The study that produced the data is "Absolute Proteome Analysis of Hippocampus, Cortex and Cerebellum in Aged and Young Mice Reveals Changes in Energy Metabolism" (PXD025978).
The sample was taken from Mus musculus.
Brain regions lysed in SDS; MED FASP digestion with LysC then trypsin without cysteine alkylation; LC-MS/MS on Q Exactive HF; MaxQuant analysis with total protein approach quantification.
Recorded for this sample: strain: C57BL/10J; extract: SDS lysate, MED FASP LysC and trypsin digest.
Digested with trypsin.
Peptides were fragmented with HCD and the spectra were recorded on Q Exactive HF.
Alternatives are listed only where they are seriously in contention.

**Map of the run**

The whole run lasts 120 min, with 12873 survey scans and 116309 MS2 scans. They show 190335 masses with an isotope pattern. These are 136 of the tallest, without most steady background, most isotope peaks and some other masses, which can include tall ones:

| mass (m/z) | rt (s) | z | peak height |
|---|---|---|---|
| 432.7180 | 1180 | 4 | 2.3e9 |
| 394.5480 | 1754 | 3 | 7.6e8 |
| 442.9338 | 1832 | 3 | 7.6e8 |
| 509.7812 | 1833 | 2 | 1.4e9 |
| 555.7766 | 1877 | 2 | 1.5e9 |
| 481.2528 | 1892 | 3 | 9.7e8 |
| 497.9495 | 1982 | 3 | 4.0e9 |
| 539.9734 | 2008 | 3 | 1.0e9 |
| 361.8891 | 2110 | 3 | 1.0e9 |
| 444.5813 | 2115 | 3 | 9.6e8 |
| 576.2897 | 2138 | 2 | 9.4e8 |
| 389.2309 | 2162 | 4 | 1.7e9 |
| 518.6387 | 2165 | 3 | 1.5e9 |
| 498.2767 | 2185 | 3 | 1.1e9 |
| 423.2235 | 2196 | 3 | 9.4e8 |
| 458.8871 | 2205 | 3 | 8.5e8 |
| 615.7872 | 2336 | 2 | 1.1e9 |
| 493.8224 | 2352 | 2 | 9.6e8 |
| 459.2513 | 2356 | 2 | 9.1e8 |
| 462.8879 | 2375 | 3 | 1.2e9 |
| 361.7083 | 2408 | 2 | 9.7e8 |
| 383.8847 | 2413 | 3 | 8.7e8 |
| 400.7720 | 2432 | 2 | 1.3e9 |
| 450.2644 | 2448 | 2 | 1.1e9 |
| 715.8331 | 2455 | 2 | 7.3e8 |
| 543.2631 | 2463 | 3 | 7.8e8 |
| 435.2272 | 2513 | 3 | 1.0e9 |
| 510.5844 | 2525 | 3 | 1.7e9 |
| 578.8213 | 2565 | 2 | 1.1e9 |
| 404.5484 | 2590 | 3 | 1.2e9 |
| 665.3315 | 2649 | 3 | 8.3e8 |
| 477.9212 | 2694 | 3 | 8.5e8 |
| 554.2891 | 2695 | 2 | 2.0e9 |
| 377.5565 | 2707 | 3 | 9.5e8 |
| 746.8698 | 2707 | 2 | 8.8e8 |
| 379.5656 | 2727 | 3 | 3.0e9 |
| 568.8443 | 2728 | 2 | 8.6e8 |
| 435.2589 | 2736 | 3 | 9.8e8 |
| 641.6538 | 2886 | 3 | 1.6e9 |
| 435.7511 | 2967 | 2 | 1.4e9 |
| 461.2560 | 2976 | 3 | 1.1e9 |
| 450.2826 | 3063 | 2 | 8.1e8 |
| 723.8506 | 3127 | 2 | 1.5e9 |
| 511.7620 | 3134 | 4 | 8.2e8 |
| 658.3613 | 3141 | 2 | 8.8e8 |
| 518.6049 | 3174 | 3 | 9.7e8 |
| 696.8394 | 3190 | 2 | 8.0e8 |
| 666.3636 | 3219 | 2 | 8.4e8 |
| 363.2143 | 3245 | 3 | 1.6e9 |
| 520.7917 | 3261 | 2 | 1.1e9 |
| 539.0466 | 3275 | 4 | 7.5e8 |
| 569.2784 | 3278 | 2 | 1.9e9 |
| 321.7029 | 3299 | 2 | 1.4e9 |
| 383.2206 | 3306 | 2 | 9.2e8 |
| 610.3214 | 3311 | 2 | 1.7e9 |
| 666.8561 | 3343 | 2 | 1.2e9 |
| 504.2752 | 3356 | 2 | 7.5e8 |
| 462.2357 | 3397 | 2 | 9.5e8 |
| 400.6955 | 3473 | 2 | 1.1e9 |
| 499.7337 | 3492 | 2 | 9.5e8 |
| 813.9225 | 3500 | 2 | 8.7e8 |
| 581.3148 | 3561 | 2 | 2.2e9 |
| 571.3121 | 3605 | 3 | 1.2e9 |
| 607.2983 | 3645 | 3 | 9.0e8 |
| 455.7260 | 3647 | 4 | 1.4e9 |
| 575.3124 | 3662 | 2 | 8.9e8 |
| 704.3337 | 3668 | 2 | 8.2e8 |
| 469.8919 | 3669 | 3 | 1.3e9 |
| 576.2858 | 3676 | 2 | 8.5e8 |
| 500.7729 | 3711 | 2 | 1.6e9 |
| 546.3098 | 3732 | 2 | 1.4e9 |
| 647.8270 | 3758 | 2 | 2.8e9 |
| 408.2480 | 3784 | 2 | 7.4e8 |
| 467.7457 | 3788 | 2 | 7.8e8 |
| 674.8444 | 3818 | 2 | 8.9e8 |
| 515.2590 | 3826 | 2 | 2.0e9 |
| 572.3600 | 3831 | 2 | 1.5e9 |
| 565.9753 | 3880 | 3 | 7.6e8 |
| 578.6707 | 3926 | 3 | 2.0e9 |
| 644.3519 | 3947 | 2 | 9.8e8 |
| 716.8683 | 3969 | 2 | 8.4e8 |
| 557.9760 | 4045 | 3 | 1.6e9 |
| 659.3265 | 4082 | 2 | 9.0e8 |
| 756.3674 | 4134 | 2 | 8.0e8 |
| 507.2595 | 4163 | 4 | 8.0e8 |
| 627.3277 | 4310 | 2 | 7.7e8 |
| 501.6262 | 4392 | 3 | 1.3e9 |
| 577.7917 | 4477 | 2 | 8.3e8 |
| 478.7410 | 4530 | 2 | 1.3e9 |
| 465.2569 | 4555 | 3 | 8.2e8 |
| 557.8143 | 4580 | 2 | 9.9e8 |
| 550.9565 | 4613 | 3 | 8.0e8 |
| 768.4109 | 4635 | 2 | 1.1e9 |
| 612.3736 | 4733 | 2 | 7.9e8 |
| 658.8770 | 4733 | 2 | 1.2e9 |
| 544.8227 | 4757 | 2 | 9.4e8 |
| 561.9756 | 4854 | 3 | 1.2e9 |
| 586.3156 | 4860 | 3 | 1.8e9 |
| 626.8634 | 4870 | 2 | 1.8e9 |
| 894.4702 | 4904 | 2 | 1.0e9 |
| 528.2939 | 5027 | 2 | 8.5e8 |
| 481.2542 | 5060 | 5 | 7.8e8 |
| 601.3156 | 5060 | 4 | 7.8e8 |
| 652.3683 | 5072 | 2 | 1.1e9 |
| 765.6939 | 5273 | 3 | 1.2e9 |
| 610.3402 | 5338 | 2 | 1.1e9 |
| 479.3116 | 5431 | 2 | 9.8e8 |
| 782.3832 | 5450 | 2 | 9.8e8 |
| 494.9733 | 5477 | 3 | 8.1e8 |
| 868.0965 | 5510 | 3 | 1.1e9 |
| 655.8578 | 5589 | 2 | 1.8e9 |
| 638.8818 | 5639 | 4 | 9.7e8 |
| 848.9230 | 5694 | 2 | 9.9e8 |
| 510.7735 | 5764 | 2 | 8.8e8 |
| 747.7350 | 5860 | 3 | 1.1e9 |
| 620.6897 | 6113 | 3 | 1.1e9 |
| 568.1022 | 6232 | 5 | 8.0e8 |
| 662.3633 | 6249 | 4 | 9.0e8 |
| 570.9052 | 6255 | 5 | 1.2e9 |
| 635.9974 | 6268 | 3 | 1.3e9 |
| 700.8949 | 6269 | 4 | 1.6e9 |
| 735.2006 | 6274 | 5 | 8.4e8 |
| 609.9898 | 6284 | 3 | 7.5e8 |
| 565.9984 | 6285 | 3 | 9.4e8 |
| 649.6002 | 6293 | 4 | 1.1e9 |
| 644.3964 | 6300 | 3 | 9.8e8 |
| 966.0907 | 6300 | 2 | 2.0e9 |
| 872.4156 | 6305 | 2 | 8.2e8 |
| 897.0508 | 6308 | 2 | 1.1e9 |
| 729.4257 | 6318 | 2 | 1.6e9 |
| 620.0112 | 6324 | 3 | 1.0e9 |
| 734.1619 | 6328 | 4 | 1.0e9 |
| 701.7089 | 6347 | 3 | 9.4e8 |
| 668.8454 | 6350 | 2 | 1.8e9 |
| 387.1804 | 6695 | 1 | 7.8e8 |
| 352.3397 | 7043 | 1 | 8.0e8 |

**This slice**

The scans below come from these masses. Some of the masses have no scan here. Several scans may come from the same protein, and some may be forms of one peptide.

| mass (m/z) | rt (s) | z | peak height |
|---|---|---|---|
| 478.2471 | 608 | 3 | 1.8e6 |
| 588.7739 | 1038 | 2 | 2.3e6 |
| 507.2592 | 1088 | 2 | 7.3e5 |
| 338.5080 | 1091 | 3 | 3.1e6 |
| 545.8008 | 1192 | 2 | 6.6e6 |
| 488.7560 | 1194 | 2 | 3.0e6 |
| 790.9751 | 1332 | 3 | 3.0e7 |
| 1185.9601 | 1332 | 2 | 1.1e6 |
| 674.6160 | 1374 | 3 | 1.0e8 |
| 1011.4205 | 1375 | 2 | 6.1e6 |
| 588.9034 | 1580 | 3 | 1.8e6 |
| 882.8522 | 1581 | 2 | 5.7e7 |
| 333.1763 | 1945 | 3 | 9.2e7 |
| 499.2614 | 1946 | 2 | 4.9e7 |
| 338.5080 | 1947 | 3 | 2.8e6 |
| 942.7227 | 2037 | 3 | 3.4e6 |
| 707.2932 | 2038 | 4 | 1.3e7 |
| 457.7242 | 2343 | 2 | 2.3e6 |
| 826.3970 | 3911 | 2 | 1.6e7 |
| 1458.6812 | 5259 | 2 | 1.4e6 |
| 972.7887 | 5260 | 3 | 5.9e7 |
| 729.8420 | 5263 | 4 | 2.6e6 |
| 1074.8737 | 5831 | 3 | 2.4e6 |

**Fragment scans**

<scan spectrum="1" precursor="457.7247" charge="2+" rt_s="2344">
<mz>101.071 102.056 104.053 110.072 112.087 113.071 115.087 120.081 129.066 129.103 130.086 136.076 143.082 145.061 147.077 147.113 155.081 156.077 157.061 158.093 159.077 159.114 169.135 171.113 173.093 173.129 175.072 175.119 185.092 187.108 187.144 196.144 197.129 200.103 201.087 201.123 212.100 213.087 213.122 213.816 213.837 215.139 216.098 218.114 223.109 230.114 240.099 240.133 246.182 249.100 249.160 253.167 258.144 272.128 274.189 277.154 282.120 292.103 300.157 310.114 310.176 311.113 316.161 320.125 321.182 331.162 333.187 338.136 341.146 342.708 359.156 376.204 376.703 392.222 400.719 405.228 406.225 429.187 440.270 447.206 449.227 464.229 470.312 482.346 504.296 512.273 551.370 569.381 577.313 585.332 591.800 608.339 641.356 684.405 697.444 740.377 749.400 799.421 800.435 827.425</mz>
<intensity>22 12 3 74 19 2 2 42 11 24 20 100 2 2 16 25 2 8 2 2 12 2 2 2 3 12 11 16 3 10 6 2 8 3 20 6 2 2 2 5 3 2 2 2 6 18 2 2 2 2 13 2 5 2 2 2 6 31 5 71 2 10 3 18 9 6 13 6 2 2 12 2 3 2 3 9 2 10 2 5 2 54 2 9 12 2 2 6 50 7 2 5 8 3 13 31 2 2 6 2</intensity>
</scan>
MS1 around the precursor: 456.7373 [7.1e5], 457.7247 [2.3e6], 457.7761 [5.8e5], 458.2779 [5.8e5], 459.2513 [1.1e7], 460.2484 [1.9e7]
Peptide: SSYLMSAR
Confidence in the match: 98%
Protein: Neurofilament light polypeptide (Nefl, P08551)
Fragment assignments: 175.119 = y1 +R | 333.187 = y3 +SA | 464.229 = y4 +M | 577.313 = y5 +L | 740.377 = y6 +Y | 175.072 = b2 +SS | 338.136 = b3 +Y | 158.093 = y1-NH3 | 316.161 = y3-NH3 | 447.206 = y4-NH3 | 157.061 = b2-H2O | 320.125 = b3-H2O | 147.077 = a2 | 104.053 = imm. M | 112.087 = imm. R-NH3 | 136.076 = imm. Y

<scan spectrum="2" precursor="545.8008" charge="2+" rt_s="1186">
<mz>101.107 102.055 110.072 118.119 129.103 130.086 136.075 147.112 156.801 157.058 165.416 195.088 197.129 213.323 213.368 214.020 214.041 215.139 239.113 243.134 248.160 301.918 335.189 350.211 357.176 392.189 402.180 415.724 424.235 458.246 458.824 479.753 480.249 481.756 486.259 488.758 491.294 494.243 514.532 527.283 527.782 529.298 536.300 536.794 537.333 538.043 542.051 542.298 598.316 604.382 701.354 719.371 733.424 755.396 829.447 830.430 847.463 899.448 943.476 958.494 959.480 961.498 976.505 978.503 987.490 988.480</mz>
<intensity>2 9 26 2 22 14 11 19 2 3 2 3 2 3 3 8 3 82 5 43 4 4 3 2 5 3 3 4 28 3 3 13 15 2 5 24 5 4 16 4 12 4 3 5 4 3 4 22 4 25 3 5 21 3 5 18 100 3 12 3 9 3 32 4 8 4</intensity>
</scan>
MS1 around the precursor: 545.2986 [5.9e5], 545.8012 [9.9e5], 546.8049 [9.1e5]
Peptide: LENELRSTK picked at isotope +1
Confidence in the match: 99%
Protein: Neurofilament light polypeptide (Nefl, P08551)
Fragment assignments: 147.112 = y1 +K | 248.160 = y2 +T | 335.189 = y3 +S | 491.294 = y4 +R | 604.382 = y5 +L | 733.424 = y6 +E | 847.463 = y7 +N | 424.235 = y7^2 | 976.505 = y8 +E | 488.758 = y8^2 | 243.134 = b2 +LE | 357.176 = b3 +N | 755.396 = b6 +ELR | 943.476 = b8 +ST | 129.103 = y1-H2O | 130.086 = y1-NH3 | 829.447 = y7-H2O | 830.430 = y7-NH3 | 415.724 = y7-NH3^2 | 958.494 = y8-H2O | 959.480 = y8-NH3 | 479.753 = y8-H2O^2 | 480.249 = y8-NH3^2 | 215.139 = a2 | 536.300 = prec-H2O^2 | 536.794 = prec-NH3^2 | 101.107 = imm. K | 102.055 = imm. E

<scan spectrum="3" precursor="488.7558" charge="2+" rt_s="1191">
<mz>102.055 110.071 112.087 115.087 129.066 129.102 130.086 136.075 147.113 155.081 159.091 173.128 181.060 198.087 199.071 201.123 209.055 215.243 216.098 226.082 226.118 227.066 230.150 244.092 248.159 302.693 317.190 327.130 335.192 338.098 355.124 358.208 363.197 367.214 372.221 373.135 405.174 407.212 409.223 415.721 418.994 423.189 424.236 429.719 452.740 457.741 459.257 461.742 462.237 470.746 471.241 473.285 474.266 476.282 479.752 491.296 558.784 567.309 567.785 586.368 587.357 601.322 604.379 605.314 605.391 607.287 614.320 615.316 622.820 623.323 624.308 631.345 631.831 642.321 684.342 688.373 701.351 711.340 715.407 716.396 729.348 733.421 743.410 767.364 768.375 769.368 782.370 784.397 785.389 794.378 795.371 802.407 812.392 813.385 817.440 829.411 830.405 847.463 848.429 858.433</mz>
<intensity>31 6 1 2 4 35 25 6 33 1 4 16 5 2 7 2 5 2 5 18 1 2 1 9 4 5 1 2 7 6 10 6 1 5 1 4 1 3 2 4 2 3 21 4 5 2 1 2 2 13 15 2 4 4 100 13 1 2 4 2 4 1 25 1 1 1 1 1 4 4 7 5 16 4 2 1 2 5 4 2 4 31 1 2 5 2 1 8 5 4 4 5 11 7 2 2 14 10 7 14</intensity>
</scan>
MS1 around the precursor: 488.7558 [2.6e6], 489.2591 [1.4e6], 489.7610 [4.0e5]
Peptide: ENELRSTK
Confidence in the match: 99%
Protein: Neurofilament light polypeptide (Nefl, P08551)
Fragment assignments: 147.113 = y1 +K | 248.159 = y2 +T | 335.192 = y3 +S | 491.296 = y4 +R | 604.379 = y5 +L | 302.693 = y5^2 | 733.421 = y6 +E | 367.214 = y6^2 | 847.463 = y7 +N | 424.236 = y7^2 | 244.092 = b2 +EN | 373.135 = b3 +E | 642.321 = b5 +LR | 729.348 = b6 +S | 830.405 = b7 +T | 129.102 = y1-H2O | 130.086 = y1-NH3 | 230.150 = y2-H2O | 473.285 = y4-H2O | 474.266 = y4-NH3 | 586.368 = y5-H2O | 587.357 = y5-NH3 | 715.407 = y6-H2O | 716.396 = y6-NH3 | 358.208 = y6-H2O^2 | 415.721 = y7-NH3^2 | 226.082 = b2-H2O | 227.066 = b2-NH3 | 355.124 = b3-H2O | 624.308 = b5-H2O | 711.340 = b6-H2O | 812.392 = b7-H2O | 102.055 = a1 | 216.098 = a2 | 802.407 = a7 | 479.752 = prec-H2O^2 | 112.087 = imm. R-NH3

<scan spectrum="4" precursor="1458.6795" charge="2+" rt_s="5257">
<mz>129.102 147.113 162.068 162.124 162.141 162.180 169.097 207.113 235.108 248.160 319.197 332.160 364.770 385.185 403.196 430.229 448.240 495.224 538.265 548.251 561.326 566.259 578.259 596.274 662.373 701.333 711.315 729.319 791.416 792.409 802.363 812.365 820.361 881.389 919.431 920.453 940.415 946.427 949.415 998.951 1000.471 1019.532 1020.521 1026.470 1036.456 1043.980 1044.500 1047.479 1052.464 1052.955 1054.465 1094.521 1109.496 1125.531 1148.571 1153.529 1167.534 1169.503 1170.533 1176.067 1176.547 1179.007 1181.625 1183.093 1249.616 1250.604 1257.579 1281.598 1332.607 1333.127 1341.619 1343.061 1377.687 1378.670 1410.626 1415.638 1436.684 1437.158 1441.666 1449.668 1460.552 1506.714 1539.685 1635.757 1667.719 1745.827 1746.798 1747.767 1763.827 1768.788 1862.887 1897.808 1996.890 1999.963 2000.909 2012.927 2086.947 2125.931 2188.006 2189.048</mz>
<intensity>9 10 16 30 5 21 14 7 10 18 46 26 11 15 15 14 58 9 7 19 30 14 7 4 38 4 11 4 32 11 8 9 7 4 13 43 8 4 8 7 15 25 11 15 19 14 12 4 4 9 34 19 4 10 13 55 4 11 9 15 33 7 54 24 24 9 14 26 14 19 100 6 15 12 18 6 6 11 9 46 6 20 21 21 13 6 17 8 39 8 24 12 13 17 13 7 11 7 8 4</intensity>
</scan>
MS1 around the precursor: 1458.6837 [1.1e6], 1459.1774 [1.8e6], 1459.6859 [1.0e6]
Peptide: SFPAYYTSHVQEEQTEVEETIEATK
Confidence in the match: 99%
Protein: Neurofilament light polypeptide (Nefl, P08551)
Fragment assignments: 147.113 = y1 +K | 248.160 = y2 +T | 319.197 = y3 +A | 448.240 = y4 +E | 561.326 = y5 +I | 662.373 = y6 +T | 791.416 = y7 +E | 920.453 = y8 +E | 1019.532 = y9 +V | 1148.571 = y10 +E | 1249.616 = y11 +T | 1377.687 = y12 +Q | 1506.714 = y13 +E | 1635.757 = y14 +E | 1763.827 = y15 +Q | 1862.887 = y16 +V | 1999.963 = y17 +H | 1000.471 = y17^2 | 2086.947 = y18 +S | 1043.980 = y18^2 | 2188.006 = y19 +T | 1094.521 = y19^2 | 1176.067 = y20^2 +Y | 1257.579 = y21^2 +Y | 1341.619 = y23^2 +PA | 235.108 = b2 +SF | 332.160 = b3 +P | 403.196 = b4 +A | 566.259 = b5 +Y | 729.319 = b6 +Y | 1054.465 = b9 +TSH | 1153.529 = b10 +V | 1281.598 = b11 +Q | 1410.626 = b12 +E | 1539.685 = b13 +E | 1667.719 = b14 +Q | 1768.788 = b15 +T | 1897.808 = b16 +E | 949.415 = b16^2 | 1996.890 = b17 +V | 998.951 = b17^2 | 2125.931 = b18 +E | 129.102 = y1-H2O | 430.229 = y4-H2O | 1745.827 = y15-H2O | 1746.798 = y15-NH3 | 1167.534 = y20-NH3^2 | 1332.607 = y23-H2O^2 | 1333.127 = y23-NH3^2 | 385.185 = b4-H2O | 548.251 = b5-H2O | 711.315 = b6-H2O | 812.365 = b7-H2O | 1036.456 = b9-H2O | 940.415 = b16-H2O^2 | 1169.503 = b20-H2O^2 | 207.113 = a2 | 538.265 = a5 | 701.333 = a6 | 1026.470 = a9 | 1125.531 = a10 | 1449.668 = prec-H2O^2 | 169.097 = internal-PA | 495.224 = internal-PAYY | 596.274 = internal-PAYYT

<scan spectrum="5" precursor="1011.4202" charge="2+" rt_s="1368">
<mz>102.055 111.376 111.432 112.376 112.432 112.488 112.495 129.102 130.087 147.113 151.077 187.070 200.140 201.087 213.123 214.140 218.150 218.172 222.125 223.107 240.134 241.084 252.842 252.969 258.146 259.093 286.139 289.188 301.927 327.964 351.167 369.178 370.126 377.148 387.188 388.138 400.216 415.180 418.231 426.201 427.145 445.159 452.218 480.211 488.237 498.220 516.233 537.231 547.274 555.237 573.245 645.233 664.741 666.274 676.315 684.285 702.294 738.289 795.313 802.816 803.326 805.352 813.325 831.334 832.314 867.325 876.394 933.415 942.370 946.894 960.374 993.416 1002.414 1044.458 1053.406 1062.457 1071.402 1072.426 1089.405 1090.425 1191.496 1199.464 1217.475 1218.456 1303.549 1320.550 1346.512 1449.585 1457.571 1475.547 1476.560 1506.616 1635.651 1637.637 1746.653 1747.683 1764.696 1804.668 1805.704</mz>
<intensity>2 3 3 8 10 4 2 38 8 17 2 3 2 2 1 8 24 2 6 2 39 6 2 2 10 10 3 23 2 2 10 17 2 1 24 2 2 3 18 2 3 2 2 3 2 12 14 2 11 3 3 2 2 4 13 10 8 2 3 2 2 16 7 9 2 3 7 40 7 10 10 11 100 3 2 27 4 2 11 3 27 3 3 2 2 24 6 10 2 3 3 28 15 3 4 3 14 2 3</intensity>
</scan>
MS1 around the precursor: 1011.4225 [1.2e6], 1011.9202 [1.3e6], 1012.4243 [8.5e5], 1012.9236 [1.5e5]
Peptide: EKEEGEEEEGAEEEEAAK
Confidence in the match: 99%
Protein: Neurofilament light polypeptide (Nefl, P08551)
Fragment assignments: 147.113 = y1 +K | 218.150 = y2 +A | 289.188 = y3 +A | 418.231 = y4 +E | 547.274 = y5 +E | 676.315 = y6 +E | 805.352 = y7 +E | 876.394 = y8 +A | 933.415 = y9 +G | 1062.457 = y10 +E | 1191.496 = y11 +E | 1320.550 = y12 +E | 1449.585 = y13 +E | 1506.616 = y14 +G | 1635.651 = y15 +E | 1764.696 = y16 +E | 946.894 = y17^2 +K | 258.146 = b2 +EK | 387.188 = b3 +E | 516.233 = b4 +E | 573.245 = b5 +G | 702.294 = b6 +E | 831.334 = b7 +E | 960.374 = b8 +E | 1089.405 = b9 +E | 1217.475 = b11 +GA | 1346.512 = b12 +E | 1475.547 = b13 +E | 738.289 = b13^2 | 802.816 = b14^2 +E | 867.325 = b15^2 +E | 1804.668 = b16 +A | 129.102 = y1-H2O | 130.087 = y1-NH3 | 200.140 = y2-H2O | 400.216 = y4-H2O | 1044.458 = y10-H2O | 1746.653 = y16-H2O | 1747.683 = y16-NH3 | 240.134 = b2-H2O | 369.178 = b3-H2O | 498.220 = b4-H2O | 555.237 = b5-H2O | 684.285 = b6-H2O | 813.325 = b7-H2O | 942.370 = b8-H2O | 1071.402 = b9-H2O | 1199.464 = b11-H2O | 1457.571 = b13-H2O | 102.055 = a1 | 488.237 = a4 | 1002.414 = prec-H2O^2 | 187.070 = internal-EG | 201.087 = internal-AE | 241.084 = internal-EE-H2O | 259.093 = internal-EE | 370.126 = internal-EEE-H2O | 388.138 = internal-EEE | 445.159 = internal-EEGE | 1476.560 = b13+i

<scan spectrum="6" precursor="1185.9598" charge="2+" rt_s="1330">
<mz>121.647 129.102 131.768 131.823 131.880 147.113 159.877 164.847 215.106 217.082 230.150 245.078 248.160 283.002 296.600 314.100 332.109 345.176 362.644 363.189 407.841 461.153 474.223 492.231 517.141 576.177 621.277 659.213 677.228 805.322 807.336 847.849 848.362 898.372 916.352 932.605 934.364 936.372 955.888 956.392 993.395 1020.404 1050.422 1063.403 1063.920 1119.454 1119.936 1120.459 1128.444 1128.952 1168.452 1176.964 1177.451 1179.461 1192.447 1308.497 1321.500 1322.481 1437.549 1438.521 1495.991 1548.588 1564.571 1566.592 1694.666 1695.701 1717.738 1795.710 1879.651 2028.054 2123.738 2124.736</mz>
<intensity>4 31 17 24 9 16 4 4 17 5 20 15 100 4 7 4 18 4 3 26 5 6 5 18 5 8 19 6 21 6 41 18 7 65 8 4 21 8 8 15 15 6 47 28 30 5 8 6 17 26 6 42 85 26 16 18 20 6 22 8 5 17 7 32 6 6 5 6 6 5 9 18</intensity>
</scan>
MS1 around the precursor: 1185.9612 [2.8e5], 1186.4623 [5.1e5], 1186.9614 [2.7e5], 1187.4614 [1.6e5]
Peptide: DESEDTKEEEEGGEGEEEDTK
Confidence in the match: 99%
Protein: Neurofilament light polypeptide (Nefl, P08551)
Fragment assignments: 147.113 = y1 +K | 248.160 = y2 +T | 363.189 = y3 +D | 492.231 = y4 +E | 621.277 = y5 +E | 807.336 = y7 +GE | 936.372 = y8 +E | 993.395 = y9 +G | 1050.422 = y10 +G | 1179.461 = y11 +E | 1308.497 = y12 +E | 1437.549 = y13 +E | 1566.592 = y14 +E | 1694.666 = y15 +K | 847.849 = y15^2 | 1795.710 = y16 +T | 898.372 = y16^2 | 955.888 = y17^2 +D | 1020.404 = y18^2 +E | 1063.920 = y19^2 +S | 1128.444 = y20^2 +E | 245.078 = b2 +DE | 332.109 = b3 +S | 461.153 = b4 +E | 576.177 = b5 +D | 677.228 = b6 +T | 805.322 = b7 +K | 934.364 = b8 +E | 1063.403 = b9 +E | 1192.447 = b10 +E | 1321.500 = b11 +E | 1564.571 = b14 +GGE | 2123.738 = b19 | 129.102 = y1-H2O | 230.150 = y2-H2O | 345.176 = y3-H2O | 474.223 = y4-H2O | 1548.588 = y14-H2O | 1119.454 = y20-H2O^2 | 1119.936 = y20-NH3^2 | 314.100 = b3-H2O | 659.213 = b6-H2O | 916.352 = b8-H2O | 217.082 = a2 | 1176.964 = prec-H2O^2 | 1177.451 = prec-NH3^2 | 956.392 = y17^2+i | 1128.952 = y20^2+i | 2124.736 = b19+i

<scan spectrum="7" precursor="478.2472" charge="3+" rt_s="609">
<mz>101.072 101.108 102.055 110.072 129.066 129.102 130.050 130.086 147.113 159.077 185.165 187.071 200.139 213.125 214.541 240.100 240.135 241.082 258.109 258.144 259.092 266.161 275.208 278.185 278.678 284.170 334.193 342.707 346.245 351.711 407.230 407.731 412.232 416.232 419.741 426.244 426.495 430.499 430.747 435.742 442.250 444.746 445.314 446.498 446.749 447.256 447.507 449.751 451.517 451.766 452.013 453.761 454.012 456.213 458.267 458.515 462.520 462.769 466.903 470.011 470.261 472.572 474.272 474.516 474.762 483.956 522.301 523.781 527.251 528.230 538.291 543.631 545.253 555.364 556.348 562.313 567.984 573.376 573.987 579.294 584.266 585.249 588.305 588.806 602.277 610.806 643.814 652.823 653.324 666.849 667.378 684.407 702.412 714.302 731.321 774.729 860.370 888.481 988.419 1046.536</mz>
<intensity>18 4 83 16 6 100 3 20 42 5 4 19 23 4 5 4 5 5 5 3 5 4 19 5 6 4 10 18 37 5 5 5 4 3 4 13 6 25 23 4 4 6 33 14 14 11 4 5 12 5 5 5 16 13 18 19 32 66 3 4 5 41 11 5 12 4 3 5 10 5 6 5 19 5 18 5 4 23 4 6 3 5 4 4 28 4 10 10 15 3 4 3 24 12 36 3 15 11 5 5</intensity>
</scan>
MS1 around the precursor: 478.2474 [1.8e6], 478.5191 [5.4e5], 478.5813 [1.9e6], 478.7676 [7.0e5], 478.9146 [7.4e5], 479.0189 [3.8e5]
Peptide: KEESAGEEQVAKK
Confidence in the match: 99%
Protein: Neurofilament light polypeptide (Nefl, P08551)
Fragment assignments: 147.113 = y1 +K | 275.208 = y2 +K | 346.245 = y3 +A | 445.314 = y4 +V | 573.376 = y5 +Q | 702.412 = y6 +E | 351.711 = y6^2 | 416.232 = y7^2 +E | 888.481 = y8 +G | 444.746 = y8^2 | 1046.536 = y10 +SA | 523.781 = y10^2 | 588.305 = y11^2 +E | 652.823 = y12^2 +E | 258.144 = b2 +KE | 545.253 = b5 +ESA | 602.277 = b6 +G | 731.321 = b7 +E | 860.370 = b8 +E | 988.419 = b9 +Q | 643.814 = b12^2 +VAK | 129.102 = y1-H2O | 130.086 = y1-NH3 | 556.348 = y5-NH3 | 278.678 = y5-NH3^2 | 684.407 = y6-H2O | 342.707 = y6-H2O^2 | 407.230 = y7-H2O^2 | 435.742 = y8-H2O^2 | 579.294 = y11-H2O^2 | 240.135 = b2-H2O | 456.213 = b4-H2O | 527.251 = b5-H2O | 528.230 = b5-NH3 | 584.266 = b6-H2O | 585.249 = b6-NH3 | 714.302 = b7-NH3 | 101.108 = a1 | 472.572 = prec-NH3^3 | 129.066 = internal-AG | 159.077 = internal-SA | 187.071 = internal-GE | 200.139 = internal-AK | 240.100 = internal-EQ-H2O | 241.082 = internal-EE-H2O | 258.109 = internal-EQ | 259.092 = internal-EE | 101.072 = imm. Q | 102.055 = imm. E | 407.731 = y7-H2O^2+i | 588.806 = y11^2+i | 653.324 = y12^2+i

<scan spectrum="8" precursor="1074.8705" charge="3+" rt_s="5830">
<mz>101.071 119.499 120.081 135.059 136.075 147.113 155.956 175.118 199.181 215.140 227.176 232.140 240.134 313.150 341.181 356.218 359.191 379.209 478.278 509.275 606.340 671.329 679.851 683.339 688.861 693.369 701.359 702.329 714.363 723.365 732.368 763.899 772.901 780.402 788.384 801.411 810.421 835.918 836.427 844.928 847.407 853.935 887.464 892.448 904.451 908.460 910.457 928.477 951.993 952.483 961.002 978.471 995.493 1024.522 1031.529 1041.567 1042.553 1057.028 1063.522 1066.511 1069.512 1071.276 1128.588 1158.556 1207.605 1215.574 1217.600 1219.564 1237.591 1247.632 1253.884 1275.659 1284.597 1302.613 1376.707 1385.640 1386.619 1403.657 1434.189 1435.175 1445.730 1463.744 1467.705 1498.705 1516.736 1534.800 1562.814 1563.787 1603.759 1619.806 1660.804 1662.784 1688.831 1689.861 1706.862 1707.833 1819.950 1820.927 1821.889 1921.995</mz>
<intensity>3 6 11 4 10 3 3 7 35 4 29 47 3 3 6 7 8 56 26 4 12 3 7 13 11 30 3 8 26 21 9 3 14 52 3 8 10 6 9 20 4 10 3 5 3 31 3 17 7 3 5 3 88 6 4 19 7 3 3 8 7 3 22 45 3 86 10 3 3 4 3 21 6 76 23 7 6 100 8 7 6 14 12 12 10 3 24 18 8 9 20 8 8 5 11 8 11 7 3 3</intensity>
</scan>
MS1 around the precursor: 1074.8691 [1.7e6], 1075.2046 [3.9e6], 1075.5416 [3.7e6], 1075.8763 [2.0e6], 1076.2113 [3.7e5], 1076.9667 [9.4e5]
Peptide: LLEGEETRLSFTSVGSITSGYSQSSQVFGR
Confidence in the match: 99%
Protein: Neurofilament light polypeptide (Nefl, P08551)
Fragment assignments: 175.118 = y1 +R | 232.140 = y2 +G | 379.209 = y3 +F | 478.278 = y4 +V | 606.340 = y5 +Q | 693.369 = y6 +S | 780.402 = y7 +S | 908.460 = y8 +Q | 995.493 = y9 +S | 1158.556 = y10 +Y | 1215.574 = y11 +G | 1302.613 = y12 +S | 1403.657 = y13 +T | 702.329 = y13^2 | 1516.736 = y14 +I | 1603.759 = y15 +S | 1660.804 = y16 +G | 1434.189 = y27^2 | 1498.705 = y28^2 +E | 227.176 = b2 +LL | 356.218 = b3 +E | 671.329 = b6 +GEE | 928.477 = b8 +TR | 1041.567 = b9 +L | 1128.588 = b10 +S | 1275.659 = b11 +F | 1376.707 = b12 +T | 688.861 = b12^2 | 1463.744 = b13 +S | 732.368 = b13^2 | 1562.814 = b14 +V | 1619.806 = b15 +G | 810.421 = b15^2 | 1706.862 = b16 +S | 853.935 = b16^2 | 1819.950 = b17 +I | 961.002 = b18^2 +T | 978.471 = y9-NH3 | 1284.597 = y12-H2O | 1385.640 = y13-H2O | 1386.619 = y13-NH3 | 1217.600 = y23-NH3^2 | 1024.522 = b9-NH3 | 679.851 = b12-H2O^2 | 1445.730 = b13-H2O | 723.365 = b13-H2O^2 | 772.901 = b14-H2O^2 | 801.411 = b15-H2O^2 | 1688.831 = b16-H2O | 1689.861 = b16-NH3 | 844.928 = b16-H2O^2 | 951.993 = b18-H2O^2 | 952.483 = b18-NH3^2 | 199.181 = a2 | 215.140 = internal-IT | 359.191 = internal-GSIT | 101.071 = imm. Q | 120.081 = imm. F | 136.075 = imm. Y

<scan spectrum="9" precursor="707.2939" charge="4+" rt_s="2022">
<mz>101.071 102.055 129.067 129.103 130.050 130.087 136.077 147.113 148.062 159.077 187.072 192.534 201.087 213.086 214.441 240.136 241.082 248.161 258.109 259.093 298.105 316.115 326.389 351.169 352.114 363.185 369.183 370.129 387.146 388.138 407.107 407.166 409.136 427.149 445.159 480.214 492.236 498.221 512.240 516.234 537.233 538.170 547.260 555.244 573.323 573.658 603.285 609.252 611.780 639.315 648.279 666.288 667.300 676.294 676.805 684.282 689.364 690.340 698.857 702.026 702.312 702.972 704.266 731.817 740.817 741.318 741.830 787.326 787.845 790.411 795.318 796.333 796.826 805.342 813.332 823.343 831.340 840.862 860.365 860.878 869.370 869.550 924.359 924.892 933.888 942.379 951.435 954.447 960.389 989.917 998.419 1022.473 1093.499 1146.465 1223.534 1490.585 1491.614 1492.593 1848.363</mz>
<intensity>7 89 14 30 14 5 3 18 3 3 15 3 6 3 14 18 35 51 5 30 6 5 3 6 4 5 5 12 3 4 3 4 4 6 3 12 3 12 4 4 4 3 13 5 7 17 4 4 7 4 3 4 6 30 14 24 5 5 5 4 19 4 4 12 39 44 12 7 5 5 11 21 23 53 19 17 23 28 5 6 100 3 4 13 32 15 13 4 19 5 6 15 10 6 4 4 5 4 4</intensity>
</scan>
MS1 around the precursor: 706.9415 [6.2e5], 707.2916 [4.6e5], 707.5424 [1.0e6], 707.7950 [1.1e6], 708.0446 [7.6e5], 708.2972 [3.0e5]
Relative to scan 5, the neutral mass is about 804.32 Da heavier. Recurring here: scan 5's b4, b7, b8 and y1. Shifted by that mass: that scan's y2 to 1022.473 (y9 here), y3 to 1093.499 (y10 here).
Peptide: EKEEGEEEEGAEEEEAAKDESEDTK
Confidence in the match: 99%
Protein: Neurofilament light polypeptide (Nefl, P08551)
Fragment assignments: 147.113 = y1 +K | 248.161 = y2 +T | 363.185 = y3 +D | 492.236 = y4 +E | 823.343 = y7 +DES | 951.435 = y8 +K | 1022.473 = y9 +A | 1093.499 = y10 +A | 547.260 = y10^2 | 611.780 = y11^2 +E | 676.294 = y12^2 +E | 740.817 = y13^2 +E | 805.342 = y14^2 +E | 537.233 = y14^3 | 840.862 = y15^2 +A | 869.370 = y16^2 +G | 933.888 = y17^2 +E | 998.419 = y18^2 +E | 516.234 = b4 | 702.312 = b6 +GE | 831.340 = b7 +E | 960.389 = b8 +E | 1146.465 = b10 +EG | 609.252 = b11^2 +A | 129.103 = y1-H2O | 130.087 = y1-NH3 | 667.300 = y12-H2O^2 | 731.817 = y13-H2O^2 | 796.333 = y14-H2O^2 | 796.826 = y14-NH3^2 | 860.365 = y16-H2O^2 | 860.878 = y16-NH3^2 | 924.892 = y17-H2O^2 | 989.917 = y18-NH3^2 | 240.136 = b2-H2O | 369.183 = b3-H2O | 498.221 = b4-H2O | 555.244 = b5-H2O | 684.282 = b6-H2O | 813.332 = b7-H2O | 407.166 = b7-H2O^2 | 942.379 = b8-H2O | 102.055 = a1 | 101.071 = internal-GA-CO | 129.067 = internal-GA | 159.077 = internal-EG-CO | 187.072 = internal-EG | 201.087 = internal-AE | 241.082 = internal-EE-H2O | 258.109 = internal-EGA | 259.093 = internal-EE | 298.105 = internal-EEG-H2O | 316.115 = internal-EEG | 370.129 = internal-EEE-H2O | 388.138 = internal-EEE | 445.159 = internal-EEGE | 741.318 = y13^2+i

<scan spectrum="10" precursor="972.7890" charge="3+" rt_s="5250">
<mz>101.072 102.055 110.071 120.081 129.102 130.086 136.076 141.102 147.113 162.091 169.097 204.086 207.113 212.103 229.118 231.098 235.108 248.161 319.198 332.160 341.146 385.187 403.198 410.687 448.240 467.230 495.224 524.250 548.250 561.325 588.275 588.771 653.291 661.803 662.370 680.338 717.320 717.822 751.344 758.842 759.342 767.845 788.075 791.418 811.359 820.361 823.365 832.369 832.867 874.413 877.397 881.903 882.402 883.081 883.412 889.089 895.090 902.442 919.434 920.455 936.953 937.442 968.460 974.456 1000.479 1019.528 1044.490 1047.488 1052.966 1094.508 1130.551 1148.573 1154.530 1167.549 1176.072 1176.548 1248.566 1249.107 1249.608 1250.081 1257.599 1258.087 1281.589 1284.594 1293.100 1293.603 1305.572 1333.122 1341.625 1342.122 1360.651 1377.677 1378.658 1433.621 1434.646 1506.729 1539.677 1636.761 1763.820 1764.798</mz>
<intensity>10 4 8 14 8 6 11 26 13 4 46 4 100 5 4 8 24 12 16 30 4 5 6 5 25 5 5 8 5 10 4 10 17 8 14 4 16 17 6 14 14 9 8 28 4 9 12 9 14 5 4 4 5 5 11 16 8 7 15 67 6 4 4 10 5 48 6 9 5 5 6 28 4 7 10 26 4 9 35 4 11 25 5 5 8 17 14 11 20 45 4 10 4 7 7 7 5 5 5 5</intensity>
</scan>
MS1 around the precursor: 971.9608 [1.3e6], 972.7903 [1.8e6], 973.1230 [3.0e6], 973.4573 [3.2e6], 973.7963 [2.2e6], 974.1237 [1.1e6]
The same neutral mass as scan 4, in a different charge state and at about the same time. The peaks in common include that scan's y10, y11, y12, y13, y15, y17^2, y19^2 and y23^2.
Peptide: SFPAYYTSHVQEEQTEVEETIEATK
Confidence in the match: 99%
Protein: Neurofilament light polypeptide (Nefl, P08551)
Fragment assignments: 147.113 = y1 +K | 248.161 = y2 +T | 319.198 = y3 +A | 448.240 = y4 +E | 561.325 = y5 +I | 662.370 = y6 +T | 791.418 = y7 +E | 920.455 = y8 +E | 1019.528 = y9 +V | 1148.573 = y10 +E | 1249.608 = y11 +T | 1377.677 = y12 +Q | 1506.729 = y13 +E | 1763.820 = y15 +QE | 1000.479 = y17^2 +HV | 1094.508 = y19^2 +TS | 1293.100 = y22^2 +AYY | 1341.625 = y23^2 +P | 235.108 = b2 +SF | 332.160 = b3 +P | 403.198 = b4 +A | 1281.589 = b11 | 1539.677 = b13 +EE | 129.102 = y1-H2O | 130.086 = y1-NH3 | 902.442 = y8-H2O | 1130.551 = y10-H2O | 1360.651 = y12-NH3 | 680.338 = y12-H2O^2 | 1248.566 = y21-H2O^2 | 1284.594 = y22-NH3^2 | 1333.122 = y23-NH3^2 | 385.187 = b4-H2O | 548.250 = b5-H2O | 207.113 = a2 | 141.102 = internal-PA-CO | 169.097 = internal-PA | 229.118 = internal-EV | 231.098 = internal-TE | 495.224 = internal-PAYY | 101.072 = imm. Q | 102.055 = imm. E | 110.071 = imm. H | 120.081 = imm. F | 136.076 = imm. Y | 1293.603 = y22^2+i | 1342.122 = y23^2+i

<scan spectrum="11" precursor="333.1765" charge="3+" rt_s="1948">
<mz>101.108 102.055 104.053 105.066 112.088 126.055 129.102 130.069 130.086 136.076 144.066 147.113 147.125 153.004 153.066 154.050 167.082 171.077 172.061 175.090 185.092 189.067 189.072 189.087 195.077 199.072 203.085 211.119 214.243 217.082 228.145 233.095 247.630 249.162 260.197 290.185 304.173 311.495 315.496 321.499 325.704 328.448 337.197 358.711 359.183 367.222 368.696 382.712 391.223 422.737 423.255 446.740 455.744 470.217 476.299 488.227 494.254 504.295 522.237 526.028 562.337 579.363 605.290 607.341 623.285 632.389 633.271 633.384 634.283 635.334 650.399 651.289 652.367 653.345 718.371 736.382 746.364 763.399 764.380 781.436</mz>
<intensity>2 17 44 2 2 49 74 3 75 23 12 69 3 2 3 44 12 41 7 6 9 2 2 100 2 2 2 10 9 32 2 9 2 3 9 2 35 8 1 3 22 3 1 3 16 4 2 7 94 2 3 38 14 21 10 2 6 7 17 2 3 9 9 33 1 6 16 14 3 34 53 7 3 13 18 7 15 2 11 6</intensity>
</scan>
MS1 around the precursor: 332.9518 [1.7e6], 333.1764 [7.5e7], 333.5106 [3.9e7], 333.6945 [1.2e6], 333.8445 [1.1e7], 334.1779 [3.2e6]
Peptide: SEMARYLK
Confidence in the match: 99%
Protein: Neurofilament light polypeptide (Nefl, P08551)
Fragment assignments: 147.113 = y1 +K | 260.197 = y2 +L | 579.363 = y4 +RY | 290.185 = y4^2 | 650.399 = y5 +A | 325.704 = y5^2 | 781.436 = y6 +M | 391.223 = y6^2 | 455.744 = y7^2 +E | 217.082 = b2 +SE | 129.102 = y1-H2O | 130.086 = y1-NH3 | 562.337 = y4-NH3 | 382.712 = y6-NH3^2 | 446.740 = y7-H2O^2 | 199.072 = b2-H2O | 189.087 = a2 | 175.090 = internal-MA-CO | 203.085 = internal-MA | 228.145 = internal-AR | 488.227 = internal-EMAR | 504.295 = internal-ARYL | 101.108 = imm. K | 102.055 = imm. E | 104.053 = imm. M | 112.088 = imm. R-NH3 | 136.076 = imm. Y

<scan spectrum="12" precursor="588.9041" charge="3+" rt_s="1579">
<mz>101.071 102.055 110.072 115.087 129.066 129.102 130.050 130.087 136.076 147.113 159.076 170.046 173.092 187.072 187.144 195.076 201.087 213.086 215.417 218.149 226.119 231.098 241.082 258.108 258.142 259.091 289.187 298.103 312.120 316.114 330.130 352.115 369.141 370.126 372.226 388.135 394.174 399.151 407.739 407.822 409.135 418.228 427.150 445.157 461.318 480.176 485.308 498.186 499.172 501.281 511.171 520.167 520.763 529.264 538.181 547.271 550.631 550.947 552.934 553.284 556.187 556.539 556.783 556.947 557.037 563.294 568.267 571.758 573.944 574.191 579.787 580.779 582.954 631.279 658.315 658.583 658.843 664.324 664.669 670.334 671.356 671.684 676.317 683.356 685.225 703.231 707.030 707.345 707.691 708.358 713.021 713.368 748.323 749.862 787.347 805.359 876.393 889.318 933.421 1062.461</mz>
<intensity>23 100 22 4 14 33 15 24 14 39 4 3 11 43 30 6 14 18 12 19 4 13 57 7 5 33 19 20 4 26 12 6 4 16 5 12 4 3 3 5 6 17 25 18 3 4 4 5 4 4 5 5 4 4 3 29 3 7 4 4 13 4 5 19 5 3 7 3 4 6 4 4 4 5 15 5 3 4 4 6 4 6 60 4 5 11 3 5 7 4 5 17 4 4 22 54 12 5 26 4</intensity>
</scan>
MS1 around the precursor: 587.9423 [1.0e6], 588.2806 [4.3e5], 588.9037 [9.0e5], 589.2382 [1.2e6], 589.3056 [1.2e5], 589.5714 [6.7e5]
Relative to scan 5, this peptide measures about 257.14 Da lighter. Recurring here: scan 5's y3, y4, y5, y6, y7, y8, y9 and y10. Moved by the same mass: scan 5's b4 to 259.091 (b2 here), b5 to 316.114 (b3 here), b6 to 445.157 (b4 here), b7 to 574.191 (b5 here), b8 to 703.231 (b6 here).
Peptide: EEGEEEEGAEEEEAAK
Confidence in the match: 99%
Protein: Neurofilament light polypeptide (Nefl, P08551)
Fragment assignments: 147.113 = y1 +K | 218.149 = y2 +A | 289.187 = y3 +A | 418.228 = y4 +E | 547.271 = y5 +E | 676.317 = y6 +E | 805.359 = y7 +E | 876.393 = y8 +A | 933.421 = y9 +G | 1062.461 = y10 +E | 259.091 = b2 +EE | 316.114 = b3 +G | 445.157 = b4 +E | 574.191 = b5 +E | 703.231 = b6 +E | 889.318 = b8 +EG | 129.102 = y1-H2O | 130.087 = y1-NH3 | 529.264 = y5-H2O | 658.315 = y6-H2O | 787.347 = y7-H2O | 394.174 = y7-H2O^2 | 241.082 = b2-H2O | 298.103 = b3-H2O | 427.150 = b4-H2O | 556.187 = b5-H2O | 685.225 = b6-H2O | 102.055 = a1 | 231.098 = a2 | 101.071 = internal-GA-CO | 129.066 = internal-GA | 159.076 = internal-EG-CO | 173.092 = internal-AE-CO | 187.072 = internal-EG | 201.087 = internal-AE | 258.108 = internal-EGA | 312.120 = internal-AEE-H2O | 330.130 = internal-AEE | 370.126 = internal-EEE-H2O | 388.135 = internal-EEE

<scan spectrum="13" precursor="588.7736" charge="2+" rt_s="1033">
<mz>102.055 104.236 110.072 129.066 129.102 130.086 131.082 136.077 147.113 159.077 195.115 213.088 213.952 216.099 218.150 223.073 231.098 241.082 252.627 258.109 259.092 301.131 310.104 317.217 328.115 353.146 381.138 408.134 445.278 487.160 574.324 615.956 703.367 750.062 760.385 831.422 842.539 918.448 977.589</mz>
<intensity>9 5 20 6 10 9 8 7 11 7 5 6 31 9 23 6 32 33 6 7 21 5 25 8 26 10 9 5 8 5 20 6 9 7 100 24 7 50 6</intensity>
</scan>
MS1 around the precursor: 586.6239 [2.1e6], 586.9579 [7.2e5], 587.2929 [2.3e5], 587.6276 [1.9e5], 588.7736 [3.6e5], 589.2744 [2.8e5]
Peptide: EESAGEEQVAK
Confidence in the match: 99%
Protein: Neurofilament light polypeptide (Nefl, P08551)
Fragment assignments: 147.113 = y1 +K | 218.150 = y2 +A | 317.217 = y3 +V | 445.278 = y4 +Q | 574.324 = y5 +E | 703.367 = y6 +E | 760.385 = y7 +G | 831.422 = y8 +A | 918.448 = y9 +S | 259.092 = b2 +EE | 129.102 = y1-H2O | 130.086 = y1-NH3 | 241.082 = b2-H2O | 328.115 = b3-H2O | 102.055 = a1 | 231.098 = a2 | 129.066 = internal-AG | 131.082 = internal-SA-CO | 159.077 = internal-SA | 216.099 = internal-SAG | 258.109 = internal-EQ

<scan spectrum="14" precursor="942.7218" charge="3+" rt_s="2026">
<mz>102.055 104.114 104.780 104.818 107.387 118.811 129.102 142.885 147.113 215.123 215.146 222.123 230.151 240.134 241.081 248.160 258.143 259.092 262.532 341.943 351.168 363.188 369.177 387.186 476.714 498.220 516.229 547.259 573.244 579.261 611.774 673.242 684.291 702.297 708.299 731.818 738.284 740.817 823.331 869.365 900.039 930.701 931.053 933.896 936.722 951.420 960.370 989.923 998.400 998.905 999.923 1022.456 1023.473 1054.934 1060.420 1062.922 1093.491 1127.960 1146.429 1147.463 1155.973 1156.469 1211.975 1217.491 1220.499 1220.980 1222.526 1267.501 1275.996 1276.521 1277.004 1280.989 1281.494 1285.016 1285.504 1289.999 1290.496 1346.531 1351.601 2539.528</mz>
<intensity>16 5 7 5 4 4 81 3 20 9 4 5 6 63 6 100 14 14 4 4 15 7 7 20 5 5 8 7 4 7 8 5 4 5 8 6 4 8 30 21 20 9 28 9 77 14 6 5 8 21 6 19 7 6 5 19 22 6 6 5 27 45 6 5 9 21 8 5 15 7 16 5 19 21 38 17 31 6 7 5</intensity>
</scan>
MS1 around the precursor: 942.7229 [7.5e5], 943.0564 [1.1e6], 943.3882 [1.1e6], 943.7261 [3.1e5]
Same neutral mass as scan 9, at another charge and at about the same time. Shared peaks include scan 9's y9, y10, y10^2, y11^2, y13^2, y16^2, y17^2 and y18^2.
Peptide: EKEEGEEEEGAEEEEAAKDESEDTK
Confidence in the match: 99%
Protein: Neurofilament light polypeptide (Nefl, P08551)
Fragment assignments: 147.113 = y1 +K | 248.160 = y2 +T | 363.188 = y3 +D | 579.261 = y5 +SE | 708.299 = y6 +E | 823.331 = y7 +D | 951.420 = y8 +K | 1022.456 = y9 +A | 1093.491 = y10 +A | 547.259 = y10^2 | 1222.526 = y11 +E | 611.774 = y11^2 | 1351.601 = y12 +E | 740.817 = y13^2 +E | 869.365 = y16^2 +GAE | 933.896 = y17^2 +E | 998.400 = y18^2 +E | 1062.922 = y19^2 +E | 1155.973 = y21^2 +GE | 1220.499 = y22^2 +E | 1285.016 = y23^2 +E | 258.143 = b2 +EK | 387.186 = b3 +E | 516.229 = b4 +E | 573.244 = b5 +G | 702.297 = b6 +E | 960.370 = b8 +EE | 1146.429 = b10 +EG | 1217.491 = b11 +A | 1346.531 = b12 +E | 738.284 = b13^2 +E | 1289.999 = b23^2 | 129.102 = y1-H2O | 731.818 = y13-H2O^2 | 1147.463 = y21-NH3^2 | 1211.975 = y22-NH3^2 | 1275.996 = y23-H2O^2 | 240.134 = b2-H2O | 369.177 = b3-H2O | 498.220 = b4-H2O | 684.291 = b6-H2O | 1280.989 = b23-H2O^2 | 1281.494 = b23-NH3^2 | 102.055 = a1 | 230.151 = a2 | 936.722 = prec-H2O^3 | 241.081 = internal-EE-H2O | 259.092 = internal-EE | 1156.469 = y21^2+i | 1290.496 = b23^2+i

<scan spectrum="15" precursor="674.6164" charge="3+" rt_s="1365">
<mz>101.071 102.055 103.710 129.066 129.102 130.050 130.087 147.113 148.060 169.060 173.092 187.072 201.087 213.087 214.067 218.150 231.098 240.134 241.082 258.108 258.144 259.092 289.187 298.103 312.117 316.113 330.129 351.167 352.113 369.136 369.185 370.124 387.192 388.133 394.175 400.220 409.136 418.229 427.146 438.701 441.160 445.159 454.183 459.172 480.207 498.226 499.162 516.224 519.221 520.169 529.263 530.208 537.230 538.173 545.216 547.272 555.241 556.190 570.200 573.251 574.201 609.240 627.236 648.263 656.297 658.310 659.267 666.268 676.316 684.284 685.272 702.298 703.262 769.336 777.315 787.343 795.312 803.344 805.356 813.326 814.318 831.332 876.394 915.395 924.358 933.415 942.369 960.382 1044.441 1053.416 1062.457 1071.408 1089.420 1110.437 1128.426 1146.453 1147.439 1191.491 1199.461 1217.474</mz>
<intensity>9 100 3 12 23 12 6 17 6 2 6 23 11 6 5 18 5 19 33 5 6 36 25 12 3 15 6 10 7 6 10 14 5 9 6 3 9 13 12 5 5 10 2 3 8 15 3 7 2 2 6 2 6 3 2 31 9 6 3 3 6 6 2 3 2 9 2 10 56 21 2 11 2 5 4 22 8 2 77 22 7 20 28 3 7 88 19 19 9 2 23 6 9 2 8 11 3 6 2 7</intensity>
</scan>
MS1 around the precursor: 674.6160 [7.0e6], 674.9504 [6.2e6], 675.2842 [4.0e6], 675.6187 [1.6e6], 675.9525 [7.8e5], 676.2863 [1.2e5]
The same neutral mass as scan 5, in a different charge state and at about the same time. The peaks in common include that scan's y4, y5, y6, y7, y8, y9, y10 and y11.
Peptide: EKEEGEEEEGAEEEEAAK
Confidence in the match: 99%
Protein: Neurofilament light polypeptide (Nefl, P08551)
Fragment assignments: 147.113 = y1 +K | 218.150 = y2 +A | 289.187 = y3 +A | 418.229 = y4 +E | 547.272 = y5 +E | 676.316 = y6 +E | 805.356 = y7 +E | 876.394 = y8 +A | 438.701 = y8^2 | 933.415 = y9 +G | 1062.457 = y10 +E | 1191.491 = y11 +E | 258.144 = b2 +EK | 387.192 = b3 +E | 516.224 = b4 +E | 573.251 = b5 +G | 702.298 = b6 +E | 831.332 = b7 +E | 960.382 = b8 +E | 1089.420 = b9 +E | 545.216 = b9^2 | 1146.453 = b10 +G | 1217.474 = b11 +A | 609.240 = b11^2 | 129.102 = y1-H2O | 130.087 = y1-NH3 | 400.220 = y4-H2O | 529.263 = y5-H2O | 658.310 = y6-H2O | 787.343 = y7-H2O | 394.175 = y7-H2O^2 | 915.395 = y9-H2O | 1044.441 = y10-H2O | 240.134 = b2-H2O | 498.226 = b4-H2O | 555.241 = b5-H2O | 684.284 = b6-H2O | 685.272 = b6-NH3 | 813.326 = b7-H2O | 814.318 = b7-NH3 | 942.369 = b8-H2O | 1071.408 = b9-H2O | 1128.426 = b10-H2O | 1199.461 = b11-H2O | 102.055 = a1 | 803.344 = a7 | 101.071 = internal-GA-CO | 129.066 = internal-GA | 169.060 = internal-EG-H2O | 173.092 = internal-AE-CO | 187.072 = internal-EG | 201.087 = internal-AE | 231.098 = internal-EE-CO | 241.082 = internal-EE-H2O | 258.108 = internal-EGA | 259.092 = internal-EE | 298.103 = internal-EEG-H2O | 312.117 = internal-AEE-H2O | 316.113 = internal-EEG | 330.129 = internal-AEE | 370.124 = internal-EEE-H2O | 388.133 = internal-EEE | 445.159 = internal-EEGE | 459.172 = internal-AEEE

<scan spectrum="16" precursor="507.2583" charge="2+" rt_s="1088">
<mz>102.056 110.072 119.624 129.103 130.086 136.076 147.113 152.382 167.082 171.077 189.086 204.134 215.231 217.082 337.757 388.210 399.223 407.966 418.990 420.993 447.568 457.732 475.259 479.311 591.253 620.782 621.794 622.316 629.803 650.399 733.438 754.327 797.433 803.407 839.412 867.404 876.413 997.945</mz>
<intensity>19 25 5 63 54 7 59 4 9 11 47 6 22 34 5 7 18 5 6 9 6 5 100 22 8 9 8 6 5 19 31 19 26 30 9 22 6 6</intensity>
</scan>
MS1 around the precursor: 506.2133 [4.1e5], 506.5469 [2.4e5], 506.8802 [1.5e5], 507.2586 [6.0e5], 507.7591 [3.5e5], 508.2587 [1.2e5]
Relative to scan 11, the neutral mass is about 15.99 Da heavier. Recurring here: scan 11's b2, y1 and y5. Moved by the same mass, divided by the ion's charge: that scan's y6 to 797.433, y6^2 to 399.223.
Peptide: SEM(ox)ARYLK
Confidence in the match: 99%
Protein: Neurofilament light polypeptide (Nefl, P08551)
Fragment assignments: 147.113 = y1 +K | 650.399 = y5 | 797.433 = y6 +M(ox) | 399.223 = y6^2 | 217.082 = b2 +SE | 591.253 = b5 +M(ox)AR | 867.404 = b7 +YL | 129.103 = y1-H2O | 130.086 = y1-NH3 | 733.438 = y6-CH4SO | 803.407 = b7-CH4SO | 189.086 = a2 | 839.412 = a7 | 475.259 = prec-CH4SO^2 | 102.056 = imm. E | 136.076 = imm. Y

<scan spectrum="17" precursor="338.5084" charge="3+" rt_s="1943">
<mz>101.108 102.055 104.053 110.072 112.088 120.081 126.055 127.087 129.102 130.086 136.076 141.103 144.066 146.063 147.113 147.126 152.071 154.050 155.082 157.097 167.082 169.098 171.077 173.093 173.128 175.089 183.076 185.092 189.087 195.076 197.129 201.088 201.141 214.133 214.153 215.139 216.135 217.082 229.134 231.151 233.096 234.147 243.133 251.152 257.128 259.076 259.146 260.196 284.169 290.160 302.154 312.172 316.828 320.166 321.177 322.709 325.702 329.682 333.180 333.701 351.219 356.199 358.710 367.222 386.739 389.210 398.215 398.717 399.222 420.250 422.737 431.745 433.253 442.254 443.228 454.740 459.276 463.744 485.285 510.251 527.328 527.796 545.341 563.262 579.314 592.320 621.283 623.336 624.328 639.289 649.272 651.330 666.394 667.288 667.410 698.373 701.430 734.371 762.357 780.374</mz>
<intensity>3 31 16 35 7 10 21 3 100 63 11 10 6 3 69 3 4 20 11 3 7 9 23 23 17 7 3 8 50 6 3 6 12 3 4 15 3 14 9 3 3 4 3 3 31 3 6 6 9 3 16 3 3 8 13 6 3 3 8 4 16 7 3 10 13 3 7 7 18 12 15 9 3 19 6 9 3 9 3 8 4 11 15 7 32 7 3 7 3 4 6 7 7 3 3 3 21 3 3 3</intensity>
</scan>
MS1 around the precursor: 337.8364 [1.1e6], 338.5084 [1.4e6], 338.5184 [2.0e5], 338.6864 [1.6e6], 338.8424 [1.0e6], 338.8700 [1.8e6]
The same neutral mass as scan 16, at another charge, but 14 min later. Recurring here: scan 16's b2, y1 and y6^2.
Peptide: SEM(ox)ARYLK
Confidence in the match: 98%
Protein: Neurofilament light polypeptide (Nefl, P08551)
Fragment assignments: 147.113 = y1 +K | 260.196 = y2 +L | 325.702 = y5^2 +ARY | 399.222 = y6^2 +M(ox) | 463.744 = y7^2 +E | 217.082 = b2 +SE | 129.102 = y1-H2O | 130.086 = y1-NH3 | 367.222 = y6-CH4SO^2 | 431.745 = y7-CH4SO^2 | 454.740 = y7-H2O^2 | 189.087 = a2 | 433.253 = internal-RYL | 101.108 = imm. K | 102.055 = imm. E | 104.053 = imm. M | 112.088 = imm. R-NH3 | 136.076 = imm. Y

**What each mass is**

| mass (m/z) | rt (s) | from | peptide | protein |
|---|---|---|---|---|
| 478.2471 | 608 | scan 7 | KEESAGEEQVAKK | Nefl |
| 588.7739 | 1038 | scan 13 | EESAGEEQVAK | Nefl |
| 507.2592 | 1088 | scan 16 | SEM(ox)ARYLK | Nefl |
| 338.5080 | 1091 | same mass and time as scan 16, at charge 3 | SEM(ox)ARYLK | Nefl |
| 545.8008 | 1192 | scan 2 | LENELRSTK picked at isotope +1 | Nefl |
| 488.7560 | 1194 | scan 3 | ENELRSTK | Nefl |
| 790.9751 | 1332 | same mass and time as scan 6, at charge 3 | DESEDTKEEEEGGEGEEEDTK | Nefl |
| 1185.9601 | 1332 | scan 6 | DESEDTKEEEEGGEGEEEDTK | Nefl |
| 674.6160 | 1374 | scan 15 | EKEEGEEEEGAEEEEAAK | Nefl |
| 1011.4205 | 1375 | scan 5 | EKEEGEEEEGAEEEEAAK | Nefl |
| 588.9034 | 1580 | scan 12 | EEGEEEEGAEEEEAAK | Nefl |
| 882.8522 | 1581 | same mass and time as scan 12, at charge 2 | EEGEEEEGAEEEEAAK | Nefl |
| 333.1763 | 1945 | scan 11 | SEMARYLK | Nefl |
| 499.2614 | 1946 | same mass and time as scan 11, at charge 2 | SEMARYLK | Nefl |
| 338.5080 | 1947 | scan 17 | SEM(ox)ARYLK | Nefl |
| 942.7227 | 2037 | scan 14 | EKEEGEEEEGAEEEEAAKDESEDTK | Nefl |
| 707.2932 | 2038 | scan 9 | EKEEGEEEEGAEEEEAAKDESEDTK | Nefl |
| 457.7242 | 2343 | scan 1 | SSYLMSAR | Nefl |
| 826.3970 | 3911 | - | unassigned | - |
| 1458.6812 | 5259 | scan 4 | SFPAYYTSHVQEEQTEVEETIEATK | Nefl |
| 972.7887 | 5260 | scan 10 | SFPAYYTSHVQEEQTEVEETIEATK | Nefl |
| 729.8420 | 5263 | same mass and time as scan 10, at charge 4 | SFPAYYTSHVQEEQTEVEETIEATK | Nefl |
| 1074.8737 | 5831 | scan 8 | LLEGEETRLSFTSVGSITSGYSQSSQVFGR | Nefl |

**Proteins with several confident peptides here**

- Scans 1, 2, 3, 4, 5, 6, 7, 8, 9, 10, 11, 12, 13, 14, 15, 16 and 17: 12 peptides of Neurofilament light polypeptide (Nefl, P08551). These scans cover residues 355-371, 393-422, 431-463, 483-521 and 529-541 of its 543 residues.